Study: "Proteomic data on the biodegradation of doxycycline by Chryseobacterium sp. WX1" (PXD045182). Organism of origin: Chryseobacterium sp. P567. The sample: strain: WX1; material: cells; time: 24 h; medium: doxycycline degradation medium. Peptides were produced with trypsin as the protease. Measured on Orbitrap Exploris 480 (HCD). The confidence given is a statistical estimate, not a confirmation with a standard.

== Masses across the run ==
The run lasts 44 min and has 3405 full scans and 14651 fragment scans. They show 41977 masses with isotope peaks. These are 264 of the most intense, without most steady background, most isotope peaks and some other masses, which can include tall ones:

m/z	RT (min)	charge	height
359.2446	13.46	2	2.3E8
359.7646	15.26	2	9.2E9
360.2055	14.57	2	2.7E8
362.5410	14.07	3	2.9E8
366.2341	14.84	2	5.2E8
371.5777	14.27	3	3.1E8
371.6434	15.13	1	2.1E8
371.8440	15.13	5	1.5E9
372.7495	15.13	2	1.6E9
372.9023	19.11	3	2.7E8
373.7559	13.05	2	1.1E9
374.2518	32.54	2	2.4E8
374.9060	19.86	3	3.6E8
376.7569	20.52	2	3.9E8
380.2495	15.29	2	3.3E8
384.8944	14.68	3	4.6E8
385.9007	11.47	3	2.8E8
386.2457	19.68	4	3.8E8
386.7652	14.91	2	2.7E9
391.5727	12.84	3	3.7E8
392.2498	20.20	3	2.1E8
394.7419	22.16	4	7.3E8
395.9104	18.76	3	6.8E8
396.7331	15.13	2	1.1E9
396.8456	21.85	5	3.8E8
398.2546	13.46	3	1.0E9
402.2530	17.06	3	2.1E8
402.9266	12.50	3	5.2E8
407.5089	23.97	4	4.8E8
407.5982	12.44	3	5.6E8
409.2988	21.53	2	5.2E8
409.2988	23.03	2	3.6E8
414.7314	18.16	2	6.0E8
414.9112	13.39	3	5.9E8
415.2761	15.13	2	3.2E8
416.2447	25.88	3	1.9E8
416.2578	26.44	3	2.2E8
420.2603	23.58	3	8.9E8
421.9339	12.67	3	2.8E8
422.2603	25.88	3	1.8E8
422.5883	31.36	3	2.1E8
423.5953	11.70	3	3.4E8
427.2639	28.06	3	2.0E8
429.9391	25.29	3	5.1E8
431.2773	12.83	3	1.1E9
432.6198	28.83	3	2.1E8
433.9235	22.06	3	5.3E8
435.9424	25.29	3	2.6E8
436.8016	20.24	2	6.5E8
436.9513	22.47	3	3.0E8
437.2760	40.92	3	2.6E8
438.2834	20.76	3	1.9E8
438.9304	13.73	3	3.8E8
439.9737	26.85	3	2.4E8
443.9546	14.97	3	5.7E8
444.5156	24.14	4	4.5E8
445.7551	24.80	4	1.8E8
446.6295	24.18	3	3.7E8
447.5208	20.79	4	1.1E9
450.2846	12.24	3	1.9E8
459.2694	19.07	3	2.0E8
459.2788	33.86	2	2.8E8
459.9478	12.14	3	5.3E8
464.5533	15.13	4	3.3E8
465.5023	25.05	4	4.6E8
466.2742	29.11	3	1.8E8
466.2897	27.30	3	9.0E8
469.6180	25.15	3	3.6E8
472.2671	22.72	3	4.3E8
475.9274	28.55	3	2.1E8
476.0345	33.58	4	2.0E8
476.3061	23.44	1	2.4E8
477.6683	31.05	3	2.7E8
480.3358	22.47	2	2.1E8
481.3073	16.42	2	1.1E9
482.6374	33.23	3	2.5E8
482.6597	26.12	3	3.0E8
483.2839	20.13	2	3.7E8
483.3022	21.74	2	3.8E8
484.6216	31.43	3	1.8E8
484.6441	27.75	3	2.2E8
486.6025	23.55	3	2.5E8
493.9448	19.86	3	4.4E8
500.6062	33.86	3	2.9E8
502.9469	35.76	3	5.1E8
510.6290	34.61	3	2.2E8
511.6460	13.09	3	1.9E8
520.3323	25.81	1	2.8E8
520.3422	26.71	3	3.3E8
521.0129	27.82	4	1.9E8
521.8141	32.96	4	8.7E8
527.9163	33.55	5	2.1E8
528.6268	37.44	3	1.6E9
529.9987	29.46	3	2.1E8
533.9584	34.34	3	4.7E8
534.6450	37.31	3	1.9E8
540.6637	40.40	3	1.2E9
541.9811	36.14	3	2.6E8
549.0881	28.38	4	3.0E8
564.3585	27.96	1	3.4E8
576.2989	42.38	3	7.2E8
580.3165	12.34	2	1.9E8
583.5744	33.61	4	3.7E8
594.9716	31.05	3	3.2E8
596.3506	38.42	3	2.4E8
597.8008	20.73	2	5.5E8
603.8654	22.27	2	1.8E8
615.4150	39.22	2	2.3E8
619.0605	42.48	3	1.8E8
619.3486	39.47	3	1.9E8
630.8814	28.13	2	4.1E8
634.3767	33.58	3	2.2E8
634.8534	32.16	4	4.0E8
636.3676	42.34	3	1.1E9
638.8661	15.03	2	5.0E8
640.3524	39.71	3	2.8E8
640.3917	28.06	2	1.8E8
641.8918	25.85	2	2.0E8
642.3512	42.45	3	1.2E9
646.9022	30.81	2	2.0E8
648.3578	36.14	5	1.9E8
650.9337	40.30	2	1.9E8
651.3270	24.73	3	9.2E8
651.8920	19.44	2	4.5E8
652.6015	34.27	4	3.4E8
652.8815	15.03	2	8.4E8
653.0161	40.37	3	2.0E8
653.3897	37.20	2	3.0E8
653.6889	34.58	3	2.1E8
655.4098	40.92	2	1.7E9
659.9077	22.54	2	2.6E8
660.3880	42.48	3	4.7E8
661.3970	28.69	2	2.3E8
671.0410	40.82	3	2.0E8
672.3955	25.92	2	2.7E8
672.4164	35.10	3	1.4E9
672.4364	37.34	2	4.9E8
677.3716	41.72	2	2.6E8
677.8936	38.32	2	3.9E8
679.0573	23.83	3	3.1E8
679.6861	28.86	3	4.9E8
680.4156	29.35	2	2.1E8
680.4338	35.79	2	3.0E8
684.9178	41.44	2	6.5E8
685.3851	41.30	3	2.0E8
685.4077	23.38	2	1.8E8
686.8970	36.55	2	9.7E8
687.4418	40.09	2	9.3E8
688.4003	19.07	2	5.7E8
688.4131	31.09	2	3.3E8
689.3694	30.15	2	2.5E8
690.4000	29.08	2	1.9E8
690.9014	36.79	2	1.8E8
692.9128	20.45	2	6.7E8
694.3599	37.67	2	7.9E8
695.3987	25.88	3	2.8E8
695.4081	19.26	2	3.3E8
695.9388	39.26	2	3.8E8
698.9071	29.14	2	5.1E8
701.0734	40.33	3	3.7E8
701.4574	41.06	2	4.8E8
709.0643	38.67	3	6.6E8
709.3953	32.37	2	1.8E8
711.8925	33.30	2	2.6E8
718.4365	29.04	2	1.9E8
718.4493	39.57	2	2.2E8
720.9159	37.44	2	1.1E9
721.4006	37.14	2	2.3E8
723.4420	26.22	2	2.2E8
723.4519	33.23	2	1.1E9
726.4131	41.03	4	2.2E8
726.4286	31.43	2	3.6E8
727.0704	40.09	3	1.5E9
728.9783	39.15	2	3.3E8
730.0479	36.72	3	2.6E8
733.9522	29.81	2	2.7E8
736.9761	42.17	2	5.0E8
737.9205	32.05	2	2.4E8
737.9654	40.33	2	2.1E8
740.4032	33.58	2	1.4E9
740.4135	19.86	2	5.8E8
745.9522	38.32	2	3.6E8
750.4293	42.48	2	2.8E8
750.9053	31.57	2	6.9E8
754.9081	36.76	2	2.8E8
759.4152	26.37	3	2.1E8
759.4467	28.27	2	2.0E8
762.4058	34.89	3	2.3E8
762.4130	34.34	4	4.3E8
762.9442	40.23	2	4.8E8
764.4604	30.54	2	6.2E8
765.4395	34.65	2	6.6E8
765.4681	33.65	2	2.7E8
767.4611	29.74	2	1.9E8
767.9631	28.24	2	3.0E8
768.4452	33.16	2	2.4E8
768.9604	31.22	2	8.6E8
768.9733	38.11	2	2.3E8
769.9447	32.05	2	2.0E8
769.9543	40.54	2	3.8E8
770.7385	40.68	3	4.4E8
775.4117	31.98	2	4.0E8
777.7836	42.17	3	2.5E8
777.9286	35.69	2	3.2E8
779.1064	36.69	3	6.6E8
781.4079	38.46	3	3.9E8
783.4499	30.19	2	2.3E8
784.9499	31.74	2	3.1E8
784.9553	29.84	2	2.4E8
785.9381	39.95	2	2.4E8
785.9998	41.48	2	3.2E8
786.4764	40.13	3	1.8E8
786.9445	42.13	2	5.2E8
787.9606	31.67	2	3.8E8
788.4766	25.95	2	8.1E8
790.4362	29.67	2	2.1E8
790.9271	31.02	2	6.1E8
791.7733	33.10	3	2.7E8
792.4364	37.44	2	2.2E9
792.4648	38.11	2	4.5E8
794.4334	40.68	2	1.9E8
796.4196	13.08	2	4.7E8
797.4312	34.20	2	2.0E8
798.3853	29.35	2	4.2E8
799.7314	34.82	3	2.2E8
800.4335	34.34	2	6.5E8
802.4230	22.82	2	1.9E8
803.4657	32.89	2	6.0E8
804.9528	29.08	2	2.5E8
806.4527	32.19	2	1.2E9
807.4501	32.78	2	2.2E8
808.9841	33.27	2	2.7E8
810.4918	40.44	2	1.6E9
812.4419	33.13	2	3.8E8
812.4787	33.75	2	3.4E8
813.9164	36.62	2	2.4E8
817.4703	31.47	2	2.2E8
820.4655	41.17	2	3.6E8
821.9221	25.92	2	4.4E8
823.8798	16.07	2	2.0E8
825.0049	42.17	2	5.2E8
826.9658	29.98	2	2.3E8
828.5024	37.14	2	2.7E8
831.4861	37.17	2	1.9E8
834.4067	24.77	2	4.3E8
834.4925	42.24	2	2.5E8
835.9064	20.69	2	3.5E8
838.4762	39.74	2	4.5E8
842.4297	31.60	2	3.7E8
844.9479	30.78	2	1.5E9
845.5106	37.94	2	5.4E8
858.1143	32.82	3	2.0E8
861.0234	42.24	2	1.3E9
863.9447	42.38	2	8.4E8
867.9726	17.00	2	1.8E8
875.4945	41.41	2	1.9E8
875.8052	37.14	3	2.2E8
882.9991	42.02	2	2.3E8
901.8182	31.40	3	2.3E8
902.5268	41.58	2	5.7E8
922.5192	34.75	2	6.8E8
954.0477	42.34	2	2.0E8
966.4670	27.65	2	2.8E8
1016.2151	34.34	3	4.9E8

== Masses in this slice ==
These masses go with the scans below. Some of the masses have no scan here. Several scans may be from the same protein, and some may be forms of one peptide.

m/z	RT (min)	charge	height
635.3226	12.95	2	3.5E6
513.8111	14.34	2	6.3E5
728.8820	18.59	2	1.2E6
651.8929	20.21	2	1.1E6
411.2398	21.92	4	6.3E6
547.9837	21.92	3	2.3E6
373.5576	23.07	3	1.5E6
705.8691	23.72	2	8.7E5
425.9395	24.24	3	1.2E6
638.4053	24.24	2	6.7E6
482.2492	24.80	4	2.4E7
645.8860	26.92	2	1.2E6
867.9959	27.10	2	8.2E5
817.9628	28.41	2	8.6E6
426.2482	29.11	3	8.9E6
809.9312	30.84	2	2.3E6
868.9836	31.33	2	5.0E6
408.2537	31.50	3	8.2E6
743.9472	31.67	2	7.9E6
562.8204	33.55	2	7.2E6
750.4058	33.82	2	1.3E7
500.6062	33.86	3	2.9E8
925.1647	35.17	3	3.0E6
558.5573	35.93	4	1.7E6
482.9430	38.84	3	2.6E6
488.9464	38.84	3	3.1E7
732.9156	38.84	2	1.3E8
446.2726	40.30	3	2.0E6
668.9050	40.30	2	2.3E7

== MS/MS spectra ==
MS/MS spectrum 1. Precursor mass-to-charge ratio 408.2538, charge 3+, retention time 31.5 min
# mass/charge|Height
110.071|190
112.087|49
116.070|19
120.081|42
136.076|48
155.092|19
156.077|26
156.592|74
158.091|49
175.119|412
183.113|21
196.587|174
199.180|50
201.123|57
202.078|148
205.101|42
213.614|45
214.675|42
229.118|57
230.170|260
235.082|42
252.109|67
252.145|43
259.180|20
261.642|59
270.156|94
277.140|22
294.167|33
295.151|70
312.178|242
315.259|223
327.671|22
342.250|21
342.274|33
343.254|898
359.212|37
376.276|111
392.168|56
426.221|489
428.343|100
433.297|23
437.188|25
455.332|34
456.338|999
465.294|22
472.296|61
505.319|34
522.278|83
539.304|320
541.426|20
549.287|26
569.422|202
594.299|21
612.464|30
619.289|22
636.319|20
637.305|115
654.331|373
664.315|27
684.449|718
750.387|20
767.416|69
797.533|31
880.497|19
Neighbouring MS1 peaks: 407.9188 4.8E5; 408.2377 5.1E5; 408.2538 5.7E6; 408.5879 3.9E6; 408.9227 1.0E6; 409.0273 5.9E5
Peptide candidates:
- (+229.16)-IILDLNHR (confident, 99%)
Protein: a variant or close relative of Alpha-mannosidase (EU348_04795, A0A411DJM3, Chryseobacterium indologenes)
Peak labels: y1 at 175.119, y2 at 312.178, y2++ at 156.592, y3 at 426.221, y3++ at 213.614, y4 at 539.304, y4++ at 270.156, y5 at 654.331, y5++ at 327.671, y6 at 767.416, y7 at 880.497, b1 at 343.254, b2 at 456.338, b3 at 569.422, b4 at 684.449, b5 at 797.533, y1-NH3 at 158.091, y2-H2O at 294.167, y2-NH3 at 295.151, y3-NH3++ at 205.101, y4-NH3 at 522.278, y4-NH3++ at 261.642, y5-H2O at 636.319, y5-NH3 at 637.305, y6-NH3 at 750.387, a1 at 315.259, a2 at 428.343, a3 at 541.426, int(LD-CO) at 201.123, int(LD) at 229.118, int(NH) at 252.109, imm. H at 110.071, imm. R-NH3 at 112.087, tag ion at 230.170

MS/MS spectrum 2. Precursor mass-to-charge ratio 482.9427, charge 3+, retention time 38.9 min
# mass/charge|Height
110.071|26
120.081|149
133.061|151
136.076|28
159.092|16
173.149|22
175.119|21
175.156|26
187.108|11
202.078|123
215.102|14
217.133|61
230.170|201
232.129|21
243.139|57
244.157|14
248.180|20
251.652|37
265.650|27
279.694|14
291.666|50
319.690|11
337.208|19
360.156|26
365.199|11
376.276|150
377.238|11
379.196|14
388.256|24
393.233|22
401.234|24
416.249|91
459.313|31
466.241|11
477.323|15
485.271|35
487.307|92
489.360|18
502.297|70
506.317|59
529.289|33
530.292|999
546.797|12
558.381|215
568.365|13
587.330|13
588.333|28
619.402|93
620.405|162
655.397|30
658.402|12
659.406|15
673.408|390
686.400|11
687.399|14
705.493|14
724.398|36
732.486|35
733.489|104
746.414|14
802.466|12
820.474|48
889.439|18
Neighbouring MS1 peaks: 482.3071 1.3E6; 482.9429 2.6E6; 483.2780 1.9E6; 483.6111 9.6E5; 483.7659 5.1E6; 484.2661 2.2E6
Peptide candidates:
- (+229.16)-WNPFDVT(-18.01)K(+229.16) (likely, 75%)
Protein: Catalase (EU348_13065, A0A411DP06, Chryseobacterium indologenes), if the peptide is right
Peak labels: y1 at 376.276, y2 at 459.313, y3 at 558.381, y3++ at 279.694, y4 at 673.408, y4++ at 337.208, y5 at 820.474, b1 at 416.249, b2 at 530.292, b5 at 889.439, y4-H2O at 655.397, y5-H2O at 802.466, a1 at 388.256, a2 at 502.297, int(DV-CO) at 187.108, int(DV) at 215.102, int(PFD) at 360.156, imm. F at 120.081, imm. W at 159.092, tag ion at 230.170

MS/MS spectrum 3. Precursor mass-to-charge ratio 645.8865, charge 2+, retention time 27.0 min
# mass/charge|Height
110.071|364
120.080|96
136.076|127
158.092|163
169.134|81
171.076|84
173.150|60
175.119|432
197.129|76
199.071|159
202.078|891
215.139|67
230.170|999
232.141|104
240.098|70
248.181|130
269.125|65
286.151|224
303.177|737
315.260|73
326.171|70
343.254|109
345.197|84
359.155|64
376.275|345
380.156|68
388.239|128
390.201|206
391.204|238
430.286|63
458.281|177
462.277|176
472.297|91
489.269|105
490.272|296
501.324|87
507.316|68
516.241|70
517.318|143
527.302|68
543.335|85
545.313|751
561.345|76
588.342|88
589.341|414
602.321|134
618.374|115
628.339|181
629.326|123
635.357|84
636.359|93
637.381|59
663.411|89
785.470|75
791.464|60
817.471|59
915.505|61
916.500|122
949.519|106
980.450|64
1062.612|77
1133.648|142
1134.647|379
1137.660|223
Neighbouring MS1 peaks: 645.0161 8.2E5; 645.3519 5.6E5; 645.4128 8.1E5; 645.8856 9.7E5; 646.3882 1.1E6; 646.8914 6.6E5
Peptide candidates:
- (+229.16)-IEAISGDK(+229.16) (probable, 90%)
Protein: Alanine--tRNA ligase (alaS, A0AAD0Z382, Chryseobacterium indologenes)
Peak labels: y1 at 376.275, y4 at 635.357, b1 at 343.254, b2 at 472.297, b3 at 543.335, b7 at 915.505, a1 at 315.260, precursor-NH3++ at 637.381, tag ion at 230.170

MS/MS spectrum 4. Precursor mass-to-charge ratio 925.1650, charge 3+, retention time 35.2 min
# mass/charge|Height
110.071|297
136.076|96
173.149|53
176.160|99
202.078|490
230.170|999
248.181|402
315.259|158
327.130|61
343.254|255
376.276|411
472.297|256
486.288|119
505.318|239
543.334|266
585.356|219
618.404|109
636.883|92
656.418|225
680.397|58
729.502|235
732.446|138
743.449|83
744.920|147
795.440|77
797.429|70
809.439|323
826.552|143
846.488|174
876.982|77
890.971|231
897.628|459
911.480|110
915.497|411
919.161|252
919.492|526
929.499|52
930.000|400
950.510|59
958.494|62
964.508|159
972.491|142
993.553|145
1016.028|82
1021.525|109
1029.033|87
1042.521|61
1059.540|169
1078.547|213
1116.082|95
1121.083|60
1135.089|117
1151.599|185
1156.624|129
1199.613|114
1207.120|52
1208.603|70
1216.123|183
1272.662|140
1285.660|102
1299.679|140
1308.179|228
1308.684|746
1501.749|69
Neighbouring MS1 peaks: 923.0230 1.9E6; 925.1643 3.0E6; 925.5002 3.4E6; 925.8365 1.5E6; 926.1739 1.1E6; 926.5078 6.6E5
Compared with scan 3, the neutral mass is about 1482.71 Da heavier. The peaks in common include scan 3's b1, b2, b3, b7 and y1.
Peptide candidates:
- (+229.16)-IEAISGDK(+229.16)SEEYFNNIEK(+229.16) (confident, 99%)
Protein: Alanine--tRNA ligase (alaS, A0AAD0Z382, Chryseobacterium indologenes)
Peak labels: y1 at 376.276, y2 at 505.318, y3 at 618.404, y4 at 732.446, y5 at 846.488, y6 at 993.553, y7 at 1156.624, y8 at 1285.660, y10 at 1501.749, y11++ at 930.000, y13++ at 1016.028, y14++ at 1059.540, y15++ at 1116.082, y16++ at 1151.599, y17++ at 1216.123, b1 at 343.254, b2 at 472.297, b3 at 543.334, b4 at 656.418, b5 at 743.449, b7 at 915.497, b8++ at 636.883, b9++ at 680.397, b10++ at 744.920, b11++ at 809.439, b12++ at 890.971, b13++ at 964.508, b14++ at 1021.525, b15++ at 1078.547, b16++ at 1135.089, b17++ at 1199.613, y17-H2O++ at 1207.120, a1 at 315.259, precursor-H2O+++ at 919.161, precursor-NH3+++ at 919.492, imm. Y at 136.076, tag ion at 230.170

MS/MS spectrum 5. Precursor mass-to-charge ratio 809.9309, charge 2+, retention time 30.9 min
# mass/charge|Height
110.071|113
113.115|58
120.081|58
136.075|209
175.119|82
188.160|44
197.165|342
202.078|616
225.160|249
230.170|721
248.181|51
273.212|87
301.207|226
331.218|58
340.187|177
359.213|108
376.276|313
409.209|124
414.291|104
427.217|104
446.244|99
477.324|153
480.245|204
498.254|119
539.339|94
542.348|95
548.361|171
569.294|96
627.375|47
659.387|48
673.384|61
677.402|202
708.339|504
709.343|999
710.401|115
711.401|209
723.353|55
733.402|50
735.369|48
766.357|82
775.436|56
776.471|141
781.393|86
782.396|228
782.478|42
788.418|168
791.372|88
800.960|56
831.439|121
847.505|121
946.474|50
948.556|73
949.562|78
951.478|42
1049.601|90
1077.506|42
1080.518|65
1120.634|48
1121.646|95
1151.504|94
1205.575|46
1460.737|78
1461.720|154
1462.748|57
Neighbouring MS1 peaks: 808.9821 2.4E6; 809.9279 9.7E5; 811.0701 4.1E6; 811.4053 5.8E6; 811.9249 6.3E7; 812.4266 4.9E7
Peptide candidates:
- (+229.16)-AIQMDYEYK(+229.16) (confident, 99%)
Protein: Elongation factor 4 (lepA, A0A411DS79, Chryseobacterium indologenes)
Peak labels: y1 at 376.276, y2 at 539.339, y4 at 831.439, y5 at 946.474, y6 at 1077.506, y7 at 1205.575, b1 at 301.207, b2 at 414.291, b3 at 542.348, b4 at 673.384, b5 at 788.418, b6 at 951.478, b7 at 1080.518, a1 at 273.212, imm. Y at 136.075, tag ion at 230.170

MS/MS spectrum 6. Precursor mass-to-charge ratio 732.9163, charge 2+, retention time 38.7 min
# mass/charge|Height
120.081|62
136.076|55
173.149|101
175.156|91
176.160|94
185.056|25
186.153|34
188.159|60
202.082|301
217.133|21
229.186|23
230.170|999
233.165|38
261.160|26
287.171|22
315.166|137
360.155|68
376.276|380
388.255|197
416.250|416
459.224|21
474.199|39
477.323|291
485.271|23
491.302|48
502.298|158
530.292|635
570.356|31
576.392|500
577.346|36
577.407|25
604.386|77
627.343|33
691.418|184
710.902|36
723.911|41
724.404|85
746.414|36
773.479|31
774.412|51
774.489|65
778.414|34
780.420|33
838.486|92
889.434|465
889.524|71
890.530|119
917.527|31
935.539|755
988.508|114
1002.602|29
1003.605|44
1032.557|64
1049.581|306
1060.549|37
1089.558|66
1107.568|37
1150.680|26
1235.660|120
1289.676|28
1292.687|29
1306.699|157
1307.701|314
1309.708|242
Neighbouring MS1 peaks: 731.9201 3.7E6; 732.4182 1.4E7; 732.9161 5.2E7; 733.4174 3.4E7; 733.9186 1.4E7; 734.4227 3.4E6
Peptide candidates:
- (+229.16)-WNPFDVTK(+229.16) (confident, 99%)
Protein: Catalase (EU348_13065, A0A411DP06, Chryseobacterium indologenes)
Peak labels: y1 at 376.276, y2 at 477.323, y3 at 576.392, y4 at 691.418, y5 at 838.486, y6 at 935.539, y7 at 1049.581, b1 at 416.250, b2 at 530.292, b3 at 627.343, b4 at 774.412, b5 at 889.434, b6 at 988.508, b7 at 1089.558, y6-H2O at 917.527, y7-NH3 at 1032.557, a1 at 388.255, a2 at 502.298, a4 at 746.414, precursor-H2O++ at 723.911, precursor-NH3++ at 724.404, int(PFD) at 360.155, int(PFDV) at 459.224, int(NPFD) at 474.199, imm. F at 120.081, tag ion at 230.170

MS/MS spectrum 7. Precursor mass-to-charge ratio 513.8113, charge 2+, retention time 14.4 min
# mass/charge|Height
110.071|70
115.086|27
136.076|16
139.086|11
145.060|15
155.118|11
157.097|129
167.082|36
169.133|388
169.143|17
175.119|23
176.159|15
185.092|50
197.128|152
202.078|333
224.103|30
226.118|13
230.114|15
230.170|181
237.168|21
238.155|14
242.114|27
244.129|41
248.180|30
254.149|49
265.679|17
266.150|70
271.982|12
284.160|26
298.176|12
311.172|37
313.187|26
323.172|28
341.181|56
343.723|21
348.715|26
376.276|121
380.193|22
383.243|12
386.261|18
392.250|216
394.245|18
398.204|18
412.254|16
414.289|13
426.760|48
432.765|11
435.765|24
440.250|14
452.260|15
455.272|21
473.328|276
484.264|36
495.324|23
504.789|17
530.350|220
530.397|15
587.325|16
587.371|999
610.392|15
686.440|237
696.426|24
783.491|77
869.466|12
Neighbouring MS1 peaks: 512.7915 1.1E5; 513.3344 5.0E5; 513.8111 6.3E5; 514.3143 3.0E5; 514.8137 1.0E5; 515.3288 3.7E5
Peptide candidates:
- VGSPVGGPK(+229.16) (confident, 99%)
Protein: SbsA Ig-like domain-containing protein (EU348_13095, A0A411DNW9, Chryseobacterium indologenes)
Peak labels: y1 at 376.276, y2 at 473.328, y3 at 530.350, y4 at 587.371, y5 at 686.440, y5++ at 343.723, y6 at 783.491, y6++ at 392.250, y7++ at 435.765, b2 at 157.097, b3 at 244.129, b4 at 341.181, b5 at 440.250, y7-H2O++ at 426.760, y8-H2O++ at 455.272, b2-H2O at 139.086, b3-H2O at 226.118, b4-H2O at 323.172, a4 at 313.187, a5 at 412.254, int(GS) at 145.060, int(SP-H2O) at 167.082, int(PV-CO) at 169.133, int(SP) at 185.092, int(PV) at 197.128, int(GSP-H2O) at 224.103, int(GSP) at 242.114, int(PVG) at 254.149, int(SPV-H2O) at 266.150, int(SPV) at 284.160, int(PVGG) at 311.172, tag ion at 230.170

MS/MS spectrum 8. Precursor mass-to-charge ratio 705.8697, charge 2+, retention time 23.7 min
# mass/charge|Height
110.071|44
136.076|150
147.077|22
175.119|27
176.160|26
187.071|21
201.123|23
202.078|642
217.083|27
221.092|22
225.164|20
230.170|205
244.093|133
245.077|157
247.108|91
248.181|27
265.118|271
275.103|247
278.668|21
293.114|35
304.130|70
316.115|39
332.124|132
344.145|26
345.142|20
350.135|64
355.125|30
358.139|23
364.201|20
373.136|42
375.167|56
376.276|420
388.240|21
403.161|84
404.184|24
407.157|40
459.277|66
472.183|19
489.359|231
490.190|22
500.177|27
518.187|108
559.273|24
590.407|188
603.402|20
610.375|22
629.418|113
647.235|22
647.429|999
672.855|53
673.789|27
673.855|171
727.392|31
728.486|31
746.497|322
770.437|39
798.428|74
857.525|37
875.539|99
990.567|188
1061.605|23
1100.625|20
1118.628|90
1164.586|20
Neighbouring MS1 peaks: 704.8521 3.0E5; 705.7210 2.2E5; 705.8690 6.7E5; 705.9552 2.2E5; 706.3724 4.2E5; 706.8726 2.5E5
Peptide candidates:
- EYGADEVGTLK(+229.16) (confident, 99%)
Protein: Elongation factor 4 (lepA, A0A411DS79, Chryseobacterium indologenes)
Peak labels: y1 at 376.276, y2 at 489.359, y3 at 590.407, y4 at 647.429, y5 at 746.497, y6 at 875.539, y7 at 990.567, y8 at 1061.605, y9 at 1118.628, b2 at 293.114, b3 at 350.135, y4-H2O at 629.418, y5-H2O at 728.486, y6-H2O at 857.525, y9-H2O at 1100.625, b2-H2O at 275.103, b3-H2O at 332.124, b4-H2O at 403.161, b5-H2O at 518.187, b6-H2O at 647.235, a2 at 265.118, int(AD) at 187.071, int(DE-CO) at 217.083, int(YG) at 221.092, int(GAD) at 244.093, int(DE) at 245.077, int(ADE) at 316.115, int(DEV) at 344.145, int(GADE) at 373.136, int(YGAD) at 407.157, imm. Y at 136.076, tag ion at 230.170

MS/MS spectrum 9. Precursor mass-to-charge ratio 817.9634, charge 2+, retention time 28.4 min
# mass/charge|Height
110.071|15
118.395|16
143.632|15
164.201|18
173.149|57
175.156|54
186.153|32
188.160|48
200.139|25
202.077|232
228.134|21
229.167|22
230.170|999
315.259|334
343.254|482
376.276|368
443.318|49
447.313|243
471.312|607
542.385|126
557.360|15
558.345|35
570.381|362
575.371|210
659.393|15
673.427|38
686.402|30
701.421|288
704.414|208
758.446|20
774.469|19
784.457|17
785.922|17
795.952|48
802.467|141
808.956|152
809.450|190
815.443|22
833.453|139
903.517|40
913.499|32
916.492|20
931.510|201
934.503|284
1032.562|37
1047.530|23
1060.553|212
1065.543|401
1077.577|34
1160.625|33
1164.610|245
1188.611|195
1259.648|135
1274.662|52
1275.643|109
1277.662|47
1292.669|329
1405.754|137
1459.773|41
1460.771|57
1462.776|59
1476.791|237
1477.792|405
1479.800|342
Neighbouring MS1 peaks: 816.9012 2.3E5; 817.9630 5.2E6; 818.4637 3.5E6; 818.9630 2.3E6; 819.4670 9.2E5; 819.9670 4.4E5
Peptide candidates:
- (+229.16)-IQVMTEEQAK(+229.16) (confident, 99%)
Protein: Catalase (EU348_13065, A0A411DP06, Chryseobacterium indologenes)
Peak labels: y1 at 376.276, y2 at 447.313, y3 at 575.371, y4 at 704.414, y5 at 833.453, y6 at 934.503, y7 at 1065.543, y8 at 1164.610, y9 at 1292.669, b1 at 343.254, b2 at 471.312, b3 at 570.381, b4 at 701.421, b5 at 802.467, b6 at 931.510, b7 at 1060.553, b8 at 1188.611, b9 at 1259.648, y3-H2O at 557.360, y3-NH3 at 558.345, y4-H2O at 686.402, y5-H2O at 815.443, y6-H2O at 916.492, y7-H2O at 1047.530, y9-H2O at 1274.662, y9-NH3 at 1275.643, b5-H2O at 784.457, b6-H2O at 913.499, a1 at 315.259, a2 at 443.318, a3 at 542.385, a4 at 673.427, a5 at 774.469, a6 at 903.517, a7 at 1032.562, precursor-H2O++ at 808.956, precursor-NH3++ at 809.450, int(QV-CO) at 200.139, int(QV) at 228.134, tag ion at 230.170

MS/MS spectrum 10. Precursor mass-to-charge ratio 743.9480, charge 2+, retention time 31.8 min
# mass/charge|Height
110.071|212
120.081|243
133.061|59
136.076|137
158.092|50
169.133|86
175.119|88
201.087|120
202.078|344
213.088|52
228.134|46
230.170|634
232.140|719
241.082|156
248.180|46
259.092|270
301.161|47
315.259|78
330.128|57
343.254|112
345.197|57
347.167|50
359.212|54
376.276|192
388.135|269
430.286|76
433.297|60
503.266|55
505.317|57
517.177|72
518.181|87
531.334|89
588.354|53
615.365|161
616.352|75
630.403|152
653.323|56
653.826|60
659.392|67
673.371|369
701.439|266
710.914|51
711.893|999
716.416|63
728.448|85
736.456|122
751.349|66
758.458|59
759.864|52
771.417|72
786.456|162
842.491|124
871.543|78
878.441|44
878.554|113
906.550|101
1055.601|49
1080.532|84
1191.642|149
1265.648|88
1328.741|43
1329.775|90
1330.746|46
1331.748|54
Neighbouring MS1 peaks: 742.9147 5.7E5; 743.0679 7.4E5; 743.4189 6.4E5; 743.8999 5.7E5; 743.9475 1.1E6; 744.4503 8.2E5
Peptide candidates:
- (+229.16)-DTGIGIPVEK(+229.16) (confident, 99%)
Protein: histidine kinase (EU348_21880, A0A411DTH5, Chryseobacterium indologenes)
Peak labels: y1 at 376.276, y2 at 505.317, y4 at 701.439, y6 at 871.543, b1 at 345.197, b3 at 503.266, b4 at 616.352, b5 at 673.371, b6 at 786.456, a4 at 588.354, a6 at 758.458, tag ion at 230.170

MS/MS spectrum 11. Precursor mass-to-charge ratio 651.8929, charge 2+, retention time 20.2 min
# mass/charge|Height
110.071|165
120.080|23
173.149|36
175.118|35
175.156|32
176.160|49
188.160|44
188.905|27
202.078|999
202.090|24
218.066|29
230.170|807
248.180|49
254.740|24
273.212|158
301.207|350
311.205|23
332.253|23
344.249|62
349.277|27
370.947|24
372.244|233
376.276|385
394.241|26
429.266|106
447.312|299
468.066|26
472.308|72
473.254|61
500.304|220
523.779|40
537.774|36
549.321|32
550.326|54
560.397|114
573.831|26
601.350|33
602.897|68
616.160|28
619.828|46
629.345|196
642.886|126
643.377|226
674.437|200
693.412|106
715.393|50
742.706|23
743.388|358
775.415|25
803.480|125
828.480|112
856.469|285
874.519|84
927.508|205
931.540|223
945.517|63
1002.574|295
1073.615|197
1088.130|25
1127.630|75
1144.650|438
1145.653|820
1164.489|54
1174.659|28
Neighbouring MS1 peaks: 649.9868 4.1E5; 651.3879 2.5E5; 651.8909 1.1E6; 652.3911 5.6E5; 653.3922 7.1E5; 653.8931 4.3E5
Peptide candidates:
- (+229.16)-AAGAENIAK(+229.16) (confident, 99%)
Protein: Large-conductance mechanosensitive channel (mscL, A0A411DLW3, Chryseobacterium indologenes)
Peak labels: y1 at 376.276, y2 at 447.312, y3 at 560.397, y4 at 674.437, y5 at 803.480, y6 at 874.519, y7 at 931.540, y8 at 1002.574, b1 at 301.207, b2 at 372.244, b3 at 429.266, b4 at 500.304, b5 at 629.345, b6 at 743.388, b7 at 856.469, b8 at 927.508, a1 at 273.212, a2 at 344.249, a4 at 472.308, a5 at 601.350, a6 at 715.393, a7 at 828.480, precursor-H2O++ at 642.886, precursor-NH3++ at 643.377, tag ion at 230.170

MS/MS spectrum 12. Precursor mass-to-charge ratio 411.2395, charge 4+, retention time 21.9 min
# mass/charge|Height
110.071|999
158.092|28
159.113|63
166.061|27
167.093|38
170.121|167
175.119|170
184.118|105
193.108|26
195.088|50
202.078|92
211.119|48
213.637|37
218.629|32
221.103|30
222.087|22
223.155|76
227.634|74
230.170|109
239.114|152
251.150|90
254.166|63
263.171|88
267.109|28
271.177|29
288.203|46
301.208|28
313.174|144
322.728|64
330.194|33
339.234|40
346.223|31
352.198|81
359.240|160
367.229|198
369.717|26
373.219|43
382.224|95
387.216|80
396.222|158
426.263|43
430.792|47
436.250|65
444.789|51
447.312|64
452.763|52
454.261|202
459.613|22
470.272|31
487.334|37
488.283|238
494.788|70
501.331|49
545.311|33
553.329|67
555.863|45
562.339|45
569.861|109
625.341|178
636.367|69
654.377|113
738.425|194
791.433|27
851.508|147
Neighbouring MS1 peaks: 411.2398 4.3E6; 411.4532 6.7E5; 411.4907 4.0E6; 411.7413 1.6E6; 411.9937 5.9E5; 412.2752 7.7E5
Peptide candidates:
- (+229.16)-HSVTHLLHEALR (confident, 99%)
Protein: a variant or close relative of Alanine--tRNA ligase (alaS, A0AAD0Z382, Chryseobacterium indologenes)
Peak labels: y1 at 175.119, y2 at 288.203, y3 at 359.240, y4 at 488.283, y5 at 625.341, y5++ at 313.174, y6 at 738.425, y6++ at 369.717, y7 at 851.508, y7++ at 426.263, y8++ at 494.788, y8+++ at 330.194, y9++ at 545.311, b1 at 367.229, b1++ at 184.118, b2 at 454.261, b2++ at 227.634, b3 at 553.329, b4 at 654.377, b5 at 791.433, b5++ at 396.222, b6++ at 452.763, y1-NH3 at 158.092, y2-NH3 at 271.177, y4-H2O at 470.272, b2-H2O at 436.250, b2-H2O++ at 218.629, b4-H2O at 636.367, b5-H2O++ at 387.216, a1 at 339.234, int(TH-CO) at 211.119, int(TH-H2O) at 221.103, int(HL-CO) at 223.155, int(TH) at 239.114, int(HL) at 251.150, int(HE) at 267.109, int(THL) at 352.198, imm. H at 110.071, tag ion at 230.170

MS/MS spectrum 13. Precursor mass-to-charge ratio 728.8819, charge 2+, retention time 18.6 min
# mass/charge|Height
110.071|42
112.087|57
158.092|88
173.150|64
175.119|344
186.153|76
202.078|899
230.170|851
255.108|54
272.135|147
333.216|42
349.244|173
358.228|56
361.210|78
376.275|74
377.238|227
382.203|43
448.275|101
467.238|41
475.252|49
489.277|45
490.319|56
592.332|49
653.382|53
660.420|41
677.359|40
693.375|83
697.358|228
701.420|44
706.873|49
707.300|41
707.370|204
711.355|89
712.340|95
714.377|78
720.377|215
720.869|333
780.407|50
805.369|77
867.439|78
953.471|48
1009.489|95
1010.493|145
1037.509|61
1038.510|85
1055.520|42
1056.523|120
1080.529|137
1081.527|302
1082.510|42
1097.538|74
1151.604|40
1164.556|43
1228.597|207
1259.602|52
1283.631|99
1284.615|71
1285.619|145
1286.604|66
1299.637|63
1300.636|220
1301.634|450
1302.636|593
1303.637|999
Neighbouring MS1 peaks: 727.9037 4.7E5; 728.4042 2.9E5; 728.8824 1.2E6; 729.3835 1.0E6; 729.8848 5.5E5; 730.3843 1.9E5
Peptide candidates:
- (+229.16)-FAGSTSSTSINR (confident, 99%)
Protein: NADPH-dependent FMN reductase (AOB46_15740, A0A0N0ZVP1, Chryseobacterium indologenes)
Peak labels: y1 at 175.119, y4 at 489.277, y6 at 677.359, y10 at 1009.489, y11 at 1080.529, b1 at 377.238, b2 at 448.275, b4 at 592.332, b5 at 693.375, b6 at 780.407, b7 at 867.439, b9 at 1055.520, y1-NH3 at 158.092, y2-NH3 at 272.135, b9-H2O at 1037.509, a1 at 349.244, imm. R-NH3 at 112.087, tag ion at 230.170

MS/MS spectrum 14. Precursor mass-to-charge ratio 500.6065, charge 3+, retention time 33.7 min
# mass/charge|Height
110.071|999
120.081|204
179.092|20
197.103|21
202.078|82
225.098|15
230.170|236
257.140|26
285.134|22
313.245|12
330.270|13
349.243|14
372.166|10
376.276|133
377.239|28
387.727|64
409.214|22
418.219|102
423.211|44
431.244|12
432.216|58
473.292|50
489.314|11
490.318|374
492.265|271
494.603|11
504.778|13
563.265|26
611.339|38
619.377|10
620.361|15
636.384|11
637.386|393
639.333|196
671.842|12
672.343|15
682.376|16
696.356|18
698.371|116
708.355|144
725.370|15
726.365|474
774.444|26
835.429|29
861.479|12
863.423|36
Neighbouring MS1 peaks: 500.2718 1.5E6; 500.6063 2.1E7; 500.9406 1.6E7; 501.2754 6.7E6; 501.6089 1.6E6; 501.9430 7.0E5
Peptide candidates:
- (+229.16)-FDFSHFNK(+229.16) (confident, 99%)
Protein: Alanine--tRNA ligase (alaS, A0AAD0Z382, Chryseobacterium indologenes)
Peak labels: y1 at 376.276, y2 at 490.318, y3 at 637.386, y4 at 774.444, y4++ at 387.727, y5 at 861.479, y5++ at 431.244, y6++ at 504.778, b1 at 377.239, b2 at 492.265, b3 at 639.333, b4 at 726.365, b5 at 863.423, b5++ at 432.216, y2-NH3 at 473.292, y3-H2O at 619.377, y3-NH3 at 620.361, b4-H2O at 708.355, b5-H2O++ at 423.211, a1 at 349.243, a3 at 611.339, a4 at 698.371, a5 at 835.429, precursor-H2O+++ at 494.603, int(SH-CO) at 197.103, int(SH) at 225.098, int(HF-CO) at 257.140, int(HF) at 285.134, int(FSH) at 372.166, imm. H at 110.071, imm. F at 120.081, tag ion at 230.170

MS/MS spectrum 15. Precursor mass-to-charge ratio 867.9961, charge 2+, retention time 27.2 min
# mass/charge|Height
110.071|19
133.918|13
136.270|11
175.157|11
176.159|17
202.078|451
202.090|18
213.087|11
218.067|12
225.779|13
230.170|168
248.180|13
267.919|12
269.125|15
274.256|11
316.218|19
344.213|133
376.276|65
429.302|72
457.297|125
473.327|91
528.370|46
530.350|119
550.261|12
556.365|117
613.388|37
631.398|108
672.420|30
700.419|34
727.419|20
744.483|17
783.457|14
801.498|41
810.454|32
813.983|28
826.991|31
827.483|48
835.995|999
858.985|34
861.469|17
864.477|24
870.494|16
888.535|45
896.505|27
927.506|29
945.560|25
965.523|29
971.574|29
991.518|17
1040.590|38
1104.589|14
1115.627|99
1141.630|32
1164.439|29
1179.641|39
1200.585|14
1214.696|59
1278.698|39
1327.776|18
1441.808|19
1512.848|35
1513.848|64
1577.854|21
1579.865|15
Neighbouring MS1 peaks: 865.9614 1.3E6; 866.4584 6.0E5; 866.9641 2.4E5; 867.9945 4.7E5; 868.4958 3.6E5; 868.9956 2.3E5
Peptide candidates:
- (+229.16)-NIVGSM(+15.99)SGITGPK(+229.16) (confident, 99%)
Protein: Catalase (EU348_13065, A0A411DP06, Chryseobacterium indologenes)
Peak labels: y1 at 376.276, y2 at 473.327, y3 at 530.350, y4 at 631.398, y5 at 744.483, y6 at 801.498, y7 at 888.535, y11 at 1278.698, b1 at 344.213, b2 at 457.297, b3 at 556.365, b4 at 613.388, b5 at 700.419, b9 at 1104.589, y8-CH4SO at 971.574, y10-CH4SO at 1115.627, y11-CH4SO at 1214.696, y12-CH4SO at 1327.776, b6-CH4SO at 783.457, b7-CH4SO at 870.494, b8-CH4SO at 927.506, b9-CH4SO at 1040.590, a1 at 316.218, a2 at 429.302, a3 at 528.370, a5 at 672.420, precursor-CH4SO++ at 835.995, precursor-H2O++ at 858.985, tag ion at 230.170

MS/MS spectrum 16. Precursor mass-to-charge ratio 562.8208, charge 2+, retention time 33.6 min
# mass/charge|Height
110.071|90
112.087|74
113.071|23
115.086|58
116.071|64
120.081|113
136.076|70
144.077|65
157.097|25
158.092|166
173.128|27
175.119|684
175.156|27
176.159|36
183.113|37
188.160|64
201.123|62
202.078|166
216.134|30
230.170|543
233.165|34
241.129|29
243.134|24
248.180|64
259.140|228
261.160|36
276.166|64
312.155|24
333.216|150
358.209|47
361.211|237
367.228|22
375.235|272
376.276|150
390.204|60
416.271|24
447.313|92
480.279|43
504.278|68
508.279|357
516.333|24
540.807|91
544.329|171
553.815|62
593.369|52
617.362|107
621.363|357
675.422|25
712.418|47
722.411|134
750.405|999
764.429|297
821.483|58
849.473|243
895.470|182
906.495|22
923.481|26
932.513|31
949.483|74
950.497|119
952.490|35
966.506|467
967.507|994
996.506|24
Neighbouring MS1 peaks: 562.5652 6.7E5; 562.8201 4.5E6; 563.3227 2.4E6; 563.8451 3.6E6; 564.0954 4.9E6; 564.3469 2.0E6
Peptide candidates:
- (+229.16)-MFLEVTR (confident, 99%)
Protein: histidine kinase (EU348_21880, A0A411DTH5, Chryseobacterium indologenes)
Peak labels: y1 at 175.119, y2 at 276.166, y3 at 375.235, y4 at 504.278, y5 at 617.362, y6 at 764.429, b1 at 361.211, b2 at 508.279, b3 at 621.363, b4 at 750.405, b5 at 849.473, y1-NH3 at 158.092, y2-NH3 at 259.140, y3-NH3 at 358.209, b6-H2O at 932.513, a1 at 333.216, a2 at 480.279, a3 at 593.369, a4 at 722.411, a5 at 821.483, precursor-H2O++ at 553.815, int(VT-CO) at 173.128, int(VT-H2O) at 183.113, int(VT) at 201.123, int(FL-CO) at 233.165, int(LE) at 243.134, int(FL) at 261.160, int(FLE) at 390.204, imm. R-NH3 at 112.087, imm. F at 120.081, tag ion at 230.170

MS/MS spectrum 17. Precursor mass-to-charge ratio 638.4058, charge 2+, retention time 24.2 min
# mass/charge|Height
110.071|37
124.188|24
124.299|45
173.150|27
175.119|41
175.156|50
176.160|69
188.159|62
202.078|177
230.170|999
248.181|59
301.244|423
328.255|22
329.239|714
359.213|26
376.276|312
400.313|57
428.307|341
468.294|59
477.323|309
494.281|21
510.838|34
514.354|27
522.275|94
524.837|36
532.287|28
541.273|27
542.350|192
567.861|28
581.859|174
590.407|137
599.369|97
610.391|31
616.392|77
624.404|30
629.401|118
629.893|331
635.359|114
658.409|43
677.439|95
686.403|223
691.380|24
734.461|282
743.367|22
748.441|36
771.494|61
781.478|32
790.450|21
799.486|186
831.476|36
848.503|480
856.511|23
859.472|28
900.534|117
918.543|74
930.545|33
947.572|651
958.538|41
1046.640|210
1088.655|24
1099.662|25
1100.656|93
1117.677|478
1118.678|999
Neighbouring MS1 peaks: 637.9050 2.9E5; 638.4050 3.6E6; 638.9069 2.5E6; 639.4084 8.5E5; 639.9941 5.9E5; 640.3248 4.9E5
Peptide candidates:
- (+229.16)-VVNGSITK(+229.16) (confident, 99%)
Protein: Elongation factor 4 (lepA, A0A411DS79, Chryseobacterium indologenes)
Peak labels: y1 at 376.276, y2 at 477.323, y3 at 590.407, y4 at 677.439, y5 at 734.461, y6 at 848.503, y7 at 947.572, b1 at 329.239, b2 at 428.307, b3 at 542.350, b4 at 599.369, b5 at 686.403, b6 at 799.486, b7 at 900.534, y6-NH3 at 831.476, y7-NH3 at 930.545, b6-H2O at 781.478, a1 at 301.244, a2 at 400.313, a3 at 514.354, a5 at 658.409, a6 at 771.494, precursor-H2O++ at 629.401, precursor-NH3++ at 629.893, tag ion at 230.170

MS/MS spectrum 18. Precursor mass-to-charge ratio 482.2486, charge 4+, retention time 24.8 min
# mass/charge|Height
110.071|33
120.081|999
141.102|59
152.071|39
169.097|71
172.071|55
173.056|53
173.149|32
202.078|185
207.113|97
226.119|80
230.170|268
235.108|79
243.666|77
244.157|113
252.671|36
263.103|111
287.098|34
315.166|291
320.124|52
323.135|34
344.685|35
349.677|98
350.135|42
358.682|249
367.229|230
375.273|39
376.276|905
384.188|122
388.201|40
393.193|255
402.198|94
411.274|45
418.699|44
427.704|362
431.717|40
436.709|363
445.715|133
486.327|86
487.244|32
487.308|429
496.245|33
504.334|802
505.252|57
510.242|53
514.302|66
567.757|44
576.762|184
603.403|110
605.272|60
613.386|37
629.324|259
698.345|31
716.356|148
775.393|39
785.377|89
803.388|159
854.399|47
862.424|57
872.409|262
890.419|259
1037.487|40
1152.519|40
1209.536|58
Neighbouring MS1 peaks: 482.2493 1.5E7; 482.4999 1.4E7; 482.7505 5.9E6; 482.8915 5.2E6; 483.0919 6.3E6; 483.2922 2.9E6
Peptide candidates:
- (+229.16)-HFDSSSFDGNVQK(+229.16) (confident, 99%)
Protein: DUF1573 domain-containing protein (EU348_01980, A0A411DHZ0, Chryseobacterium indologenes)
Peak labels: y1 at 376.276, y2 at 504.334, y2++ at 252.671, y3 at 603.403, b1 at 367.229, b2 at 514.302, b3 at 629.324, b3++ at 315.166, b4 at 716.356, b4++ at 358.682, b5 at 803.388, b5++ at 402.198, b6 at 890.419, b6++ at 445.715, b7 at 1037.487, b8 at 1152.519, b8++ at 576.762, b9 at 1209.536, b9++ at 605.272, y2-H2O at 486.327, y2-NH3 at 487.308, y2-NH3++ at 244.157, b4-H2O at 698.345, b4-H2O++ at 349.677, b5-H2O at 785.377, b5-H2O++ at 393.193, b6-H2O at 872.409, b6-H2O++ at 436.709, b7-H2O++ at 510.242, b8-H2O++ at 567.757, a5 at 775.393, a6 at 862.424, int(GN) at 172.071, int(DG) at 173.056, int(SF-CO) at 207.113, int(SF) at 235.108, int(FD) at 263.103, int(DGN) at 287.098, int(FDG) at 320.124, int(FDS) at 350.135, imm. H at 110.071, imm. F at 120.081, tag ion at 230.170

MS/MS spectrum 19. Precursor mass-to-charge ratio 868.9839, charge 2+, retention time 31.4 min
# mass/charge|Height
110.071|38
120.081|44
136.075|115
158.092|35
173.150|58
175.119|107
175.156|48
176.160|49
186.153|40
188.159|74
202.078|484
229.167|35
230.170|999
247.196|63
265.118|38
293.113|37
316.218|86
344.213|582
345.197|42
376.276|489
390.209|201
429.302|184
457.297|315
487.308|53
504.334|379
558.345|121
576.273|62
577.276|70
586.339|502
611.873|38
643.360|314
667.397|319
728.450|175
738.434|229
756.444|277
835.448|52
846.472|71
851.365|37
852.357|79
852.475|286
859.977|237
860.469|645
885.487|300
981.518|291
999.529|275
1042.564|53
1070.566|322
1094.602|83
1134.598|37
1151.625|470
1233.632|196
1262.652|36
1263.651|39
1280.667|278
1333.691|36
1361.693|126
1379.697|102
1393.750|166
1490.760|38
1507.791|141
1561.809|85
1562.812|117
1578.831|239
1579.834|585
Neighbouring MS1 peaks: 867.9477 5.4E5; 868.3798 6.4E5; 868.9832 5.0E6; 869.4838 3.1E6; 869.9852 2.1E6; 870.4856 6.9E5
Peptide candidates:
- (+229.16)-NLEGLENAYQK(+229.16) (confident, 99%)
Protein: Alanine--tRNA ligase (alaS, A0AAD0Z382, Chryseobacterium indologenes)
Peak labels: y1 at 376.276, y2 at 504.334, y3 at 667.397, y4 at 738.434, y5 at 852.475, y6 at 981.518, y7 at 1094.602, y8 at 1151.625, y9 at 1280.667, y10 at 1393.750, b1 at 344.213, b2 at 457.297, b3 at 586.339, b4 at 643.360, b5 at 756.444, b6 at 885.487, b7 at 999.529, b8 at 1070.566, b9 at 1233.632, b10 at 1361.693, y2-NH3 at 487.308, y5-NH3 at 835.448, y8-NH3 at 1134.598, y9-H2O at 1262.652, y9-NH3 at 1263.651, a1 at 316.218, a2 at 429.302, a3 at 558.345, a5 at 728.450, a10 at 1333.691, precursor-H2O++ at 859.977, precursor-NH3++ at 860.469, imm. Y at 136.075, tag ion at 230.170

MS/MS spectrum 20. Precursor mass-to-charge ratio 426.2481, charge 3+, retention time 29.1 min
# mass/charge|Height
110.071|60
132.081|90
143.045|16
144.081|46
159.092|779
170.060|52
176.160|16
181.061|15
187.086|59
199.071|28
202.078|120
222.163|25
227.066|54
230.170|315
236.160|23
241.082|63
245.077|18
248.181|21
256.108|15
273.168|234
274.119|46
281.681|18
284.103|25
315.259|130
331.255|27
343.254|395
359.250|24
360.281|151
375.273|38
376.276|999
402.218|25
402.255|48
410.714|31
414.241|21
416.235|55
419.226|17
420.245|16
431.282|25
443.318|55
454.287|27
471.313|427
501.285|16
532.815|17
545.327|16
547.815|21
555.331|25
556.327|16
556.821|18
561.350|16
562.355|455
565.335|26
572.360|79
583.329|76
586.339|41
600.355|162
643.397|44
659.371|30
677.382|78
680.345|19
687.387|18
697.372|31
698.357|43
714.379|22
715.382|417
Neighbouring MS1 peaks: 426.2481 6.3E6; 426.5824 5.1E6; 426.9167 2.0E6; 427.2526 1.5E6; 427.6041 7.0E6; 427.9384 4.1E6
Peptide candidates:
- (+229.16)-GEIGEWK(+229.16) (likely, 80%)
Protein: a variant or close relative of Alanine--tRNA ligase (alaS, A0AAD0Z382, Chryseobacterium indologenes), if the peptide is right
Peak labels: y1 at 376.276, y2 at 562.355, y2++ at 281.681, b2 at 416.235, b4 at 586.339, b5 at 715.382, y1-NH3 at 359.250, y2-NH3 at 545.327, y2-NH3++ at 273.168, b5-H2O at 697.372, a5 at 687.387, precursor-H2O+++ at 420.245, imm. W at 159.092, tag ion at 230.170

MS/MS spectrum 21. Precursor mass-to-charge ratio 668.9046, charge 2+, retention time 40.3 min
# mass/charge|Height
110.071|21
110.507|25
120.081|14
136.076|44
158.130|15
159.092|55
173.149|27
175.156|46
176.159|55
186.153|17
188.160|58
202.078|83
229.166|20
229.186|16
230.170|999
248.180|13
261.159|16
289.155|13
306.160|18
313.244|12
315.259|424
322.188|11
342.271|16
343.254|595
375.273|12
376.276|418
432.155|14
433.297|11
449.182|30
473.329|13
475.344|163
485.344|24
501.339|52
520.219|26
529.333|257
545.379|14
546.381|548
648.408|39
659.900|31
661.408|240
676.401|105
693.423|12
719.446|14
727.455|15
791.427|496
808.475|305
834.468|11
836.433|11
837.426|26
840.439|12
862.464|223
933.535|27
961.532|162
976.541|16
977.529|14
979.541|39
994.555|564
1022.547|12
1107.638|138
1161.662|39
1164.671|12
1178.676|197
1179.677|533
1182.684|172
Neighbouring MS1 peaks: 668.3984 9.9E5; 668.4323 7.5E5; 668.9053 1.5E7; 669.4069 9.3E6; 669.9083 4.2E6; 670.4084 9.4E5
Peptide candidates:
- (+229.16)-IWFDAVK(+229.16) (confident, 99%)
Protein: SbsA Ig-like domain-containing protein (EU348_13095, A0A411DNW9, Chryseobacterium indologenes)
Peak labels: y1 at 376.276, y2 at 475.344, y3 at 546.381, y4 at 661.408, y5 at 808.475, y6 at 994.555, b1 at 343.254, b2 at 529.333, b3 at 676.401, b4 at 791.427, b5 at 862.464, b6 at 961.532, y6-H2O at 976.541, y6-NH3 at 977.529, a1 at 315.259, a2 at 501.339, a3 at 648.408, a5 at 834.468, a6 at 933.535, precursor-H2O++ at 659.900, int(WFD) at 449.182, int(WFDA) at 520.219, imm. F at 120.081, imm. W at 159.092, tag ion at 230.170

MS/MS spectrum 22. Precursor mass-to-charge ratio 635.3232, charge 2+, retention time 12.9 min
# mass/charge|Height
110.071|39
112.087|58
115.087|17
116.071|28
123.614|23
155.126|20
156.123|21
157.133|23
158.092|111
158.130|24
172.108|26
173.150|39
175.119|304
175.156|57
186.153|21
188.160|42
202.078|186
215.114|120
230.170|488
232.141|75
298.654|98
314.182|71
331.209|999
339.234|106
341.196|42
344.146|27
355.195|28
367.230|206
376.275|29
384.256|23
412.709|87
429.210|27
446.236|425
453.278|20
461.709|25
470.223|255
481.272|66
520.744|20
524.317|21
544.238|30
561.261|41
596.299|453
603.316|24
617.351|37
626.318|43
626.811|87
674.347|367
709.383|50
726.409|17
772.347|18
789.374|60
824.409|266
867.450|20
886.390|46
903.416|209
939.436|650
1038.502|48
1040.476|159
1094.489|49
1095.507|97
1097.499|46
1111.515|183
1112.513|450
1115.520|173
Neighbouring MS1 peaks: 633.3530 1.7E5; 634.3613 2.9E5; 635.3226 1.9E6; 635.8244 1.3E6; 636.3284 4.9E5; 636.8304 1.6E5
Peptide candidates:
- (+229.16)-HNDLDDVGR (confident, 99%)
Protein: Alanine--tRNA ligase (alaS, A0AAD0Z382, Chryseobacterium indologenes)
Peak labels: y1 at 175.119, y2 at 232.141, y3 at 331.209, y4 at 446.236, y5 at 561.261, y6 at 674.347, y7 at 789.374, y8 at 903.416, b1 at 367.230, b2 at 481.272, b3 at 596.299, b4 at 709.383, b4++ at 355.195, b5 at 824.409, b5++ at 412.709, b6 at 939.436, b6++ at 470.223, b7 at 1038.502, y1-NH3 at 158.092, y2-NH3 at 215.114, y3-NH3 at 314.182, y4-NH3 at 429.210, y5-NH3 at 544.238, y7-NH3 at 772.347, y8-NH3 at 886.390, b6-NH3++ at 461.709, a1 at 339.234, a2 at 453.278, precursor-H2O++ at 626.318, precursor-NH3++ at 626.811, int(DLD) at 344.146, imm. H at 110.071, imm. R-NH3 at 112.087, tag ion at 230.170

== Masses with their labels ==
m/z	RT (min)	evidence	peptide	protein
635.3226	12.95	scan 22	(+229.16)-HNDLDDVGR	alaS
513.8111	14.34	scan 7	VGSPVGGPK(+229.16)	SbsA Ig-like domain-containing protein (A0A411DNW9)
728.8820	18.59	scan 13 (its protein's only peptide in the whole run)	(+229.16)-FAGSTSSTSINR	NADPH-dependent FMN reductase (A0A0N0ZVP1) (rests on one peptide)
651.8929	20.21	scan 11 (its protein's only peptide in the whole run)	(+229.16)-AAGAENIAK(+229.16)	mscL (rests on one peptide)
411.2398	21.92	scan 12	(+229.16)-HSVTHLLHEALR	a variant or close relative of alaS
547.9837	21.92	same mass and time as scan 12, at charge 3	(+229.16)-HSVTHLLHEALR	a variant or close relative of alaS
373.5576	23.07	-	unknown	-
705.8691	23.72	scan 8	EYGADEVGTLK(+229.16)	lepA
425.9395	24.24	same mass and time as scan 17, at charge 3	(+229.16)-VVNGSITK(+229.16)	lepA
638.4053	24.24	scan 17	(+229.16)-VVNGSITK(+229.16)	lepA
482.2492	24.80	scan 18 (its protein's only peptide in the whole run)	(+229.16)-HFDSSSFDGNVQK(+229.16)	DUF1573 domain-containing protein (A0A411DHZ0) (rests on one peptide)
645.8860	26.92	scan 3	(+229.16)-IEAISGDK(+229.16)	alaS
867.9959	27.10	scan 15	(+229.16)-NIVGSM(+15.99)SGITGPK(+229.16)	Catalase (A0A411DP06)
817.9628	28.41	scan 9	(+229.16)-IQVMTEEQAK(+229.16)	Catalase (A0A411DP06)
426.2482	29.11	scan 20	(+229.16)-GEIGEWK(+229.16) (uncertain)	a variant or close relative of alaS, if the peptide is right
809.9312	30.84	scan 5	(+229.16)-AIQMDYEYK(+229.16)	lepA
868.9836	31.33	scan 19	(+229.16)-NLEGLENAYQK(+229.16)	alaS
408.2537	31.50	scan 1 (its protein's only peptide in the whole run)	(+229.16)-IILDLNHR	a variant or close relative of Alpha-mannosidase (A0A411DJM3) (rests on one peptide)
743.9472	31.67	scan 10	(+229.16)-DTGIGIPVEK(+229.16)	histidine kinase (A0A411DTH5)
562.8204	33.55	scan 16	(+229.16)-MFLEVTR	histidine kinase (A0A411DTH5)
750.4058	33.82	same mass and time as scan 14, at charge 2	(+229.16)-FDFSHFNK(+229.16)	alaS
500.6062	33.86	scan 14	(+229.16)-FDFSHFNK(+229.16)	alaS
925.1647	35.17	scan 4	(+229.16)-IEAISGDK(+229.16)SEEYFNNIEK(+229.16)	alaS
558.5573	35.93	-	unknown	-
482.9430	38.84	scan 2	(+229.16)-WNPFDVT(-18.01)K(+229.16) (uncertain)	Catalase (A0A411DP06), if the peptide is right
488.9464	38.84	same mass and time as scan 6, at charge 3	(+229.16)-WNPFDVTK(+229.16)	Catalase (A0A411DP06)
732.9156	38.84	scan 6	(+229.16)-WNPFDVTK(+229.16)	Catalase (A0A411DP06)
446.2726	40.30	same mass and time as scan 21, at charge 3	(+229.16)-IWFDAVK(+229.16)	SbsA Ig-like domain-containing protein (A0A411DNW9)
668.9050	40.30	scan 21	(+229.16)-IWFDAVK(+229.16)	SbsA Ig-like domain-containing protein (A0A411DNW9)

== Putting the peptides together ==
- Scans 3, 4, 12, 14, 19 and 22: 6 peptides of Alanine--tRNA ligase (alaS, A0AAD0Z382, Chryseobacterium indologenes) or of its close relatives. Scan 20 may belong here too.
- Scans 5, 8 and 17: 3 peptides of Elongation factor 4 (lepA, A0A411DS79, Chryseobacterium indologenes). These scans cover residues 58-66, 211-218 and 230-240 of its 598 residues.
- Scans 6, 9 and 15: 3 peptides of Catalase (EU348_13065, A0A411DP06, Chryseobacterium indologenes). These scans cover residues 260-269, 273-280 and 443-455 of its 495 residues. Scan 2 may belong here too.
- Scans 7 and 21: 2 peptides of SbsA Ig-like domain-containing protein (EU348_13095, A0A411DNW9, Chryseobacterium indologenes). These scans cover residues 20-28 and 299-305 of its 599 residues.
- Scans 10 and 16: 2 peptides of histidine kinase (EU348_21880, A0A411DTH5, Chryseobacterium indologenes). These scans cover residues 337-343 and 639-648 of its 987 residues.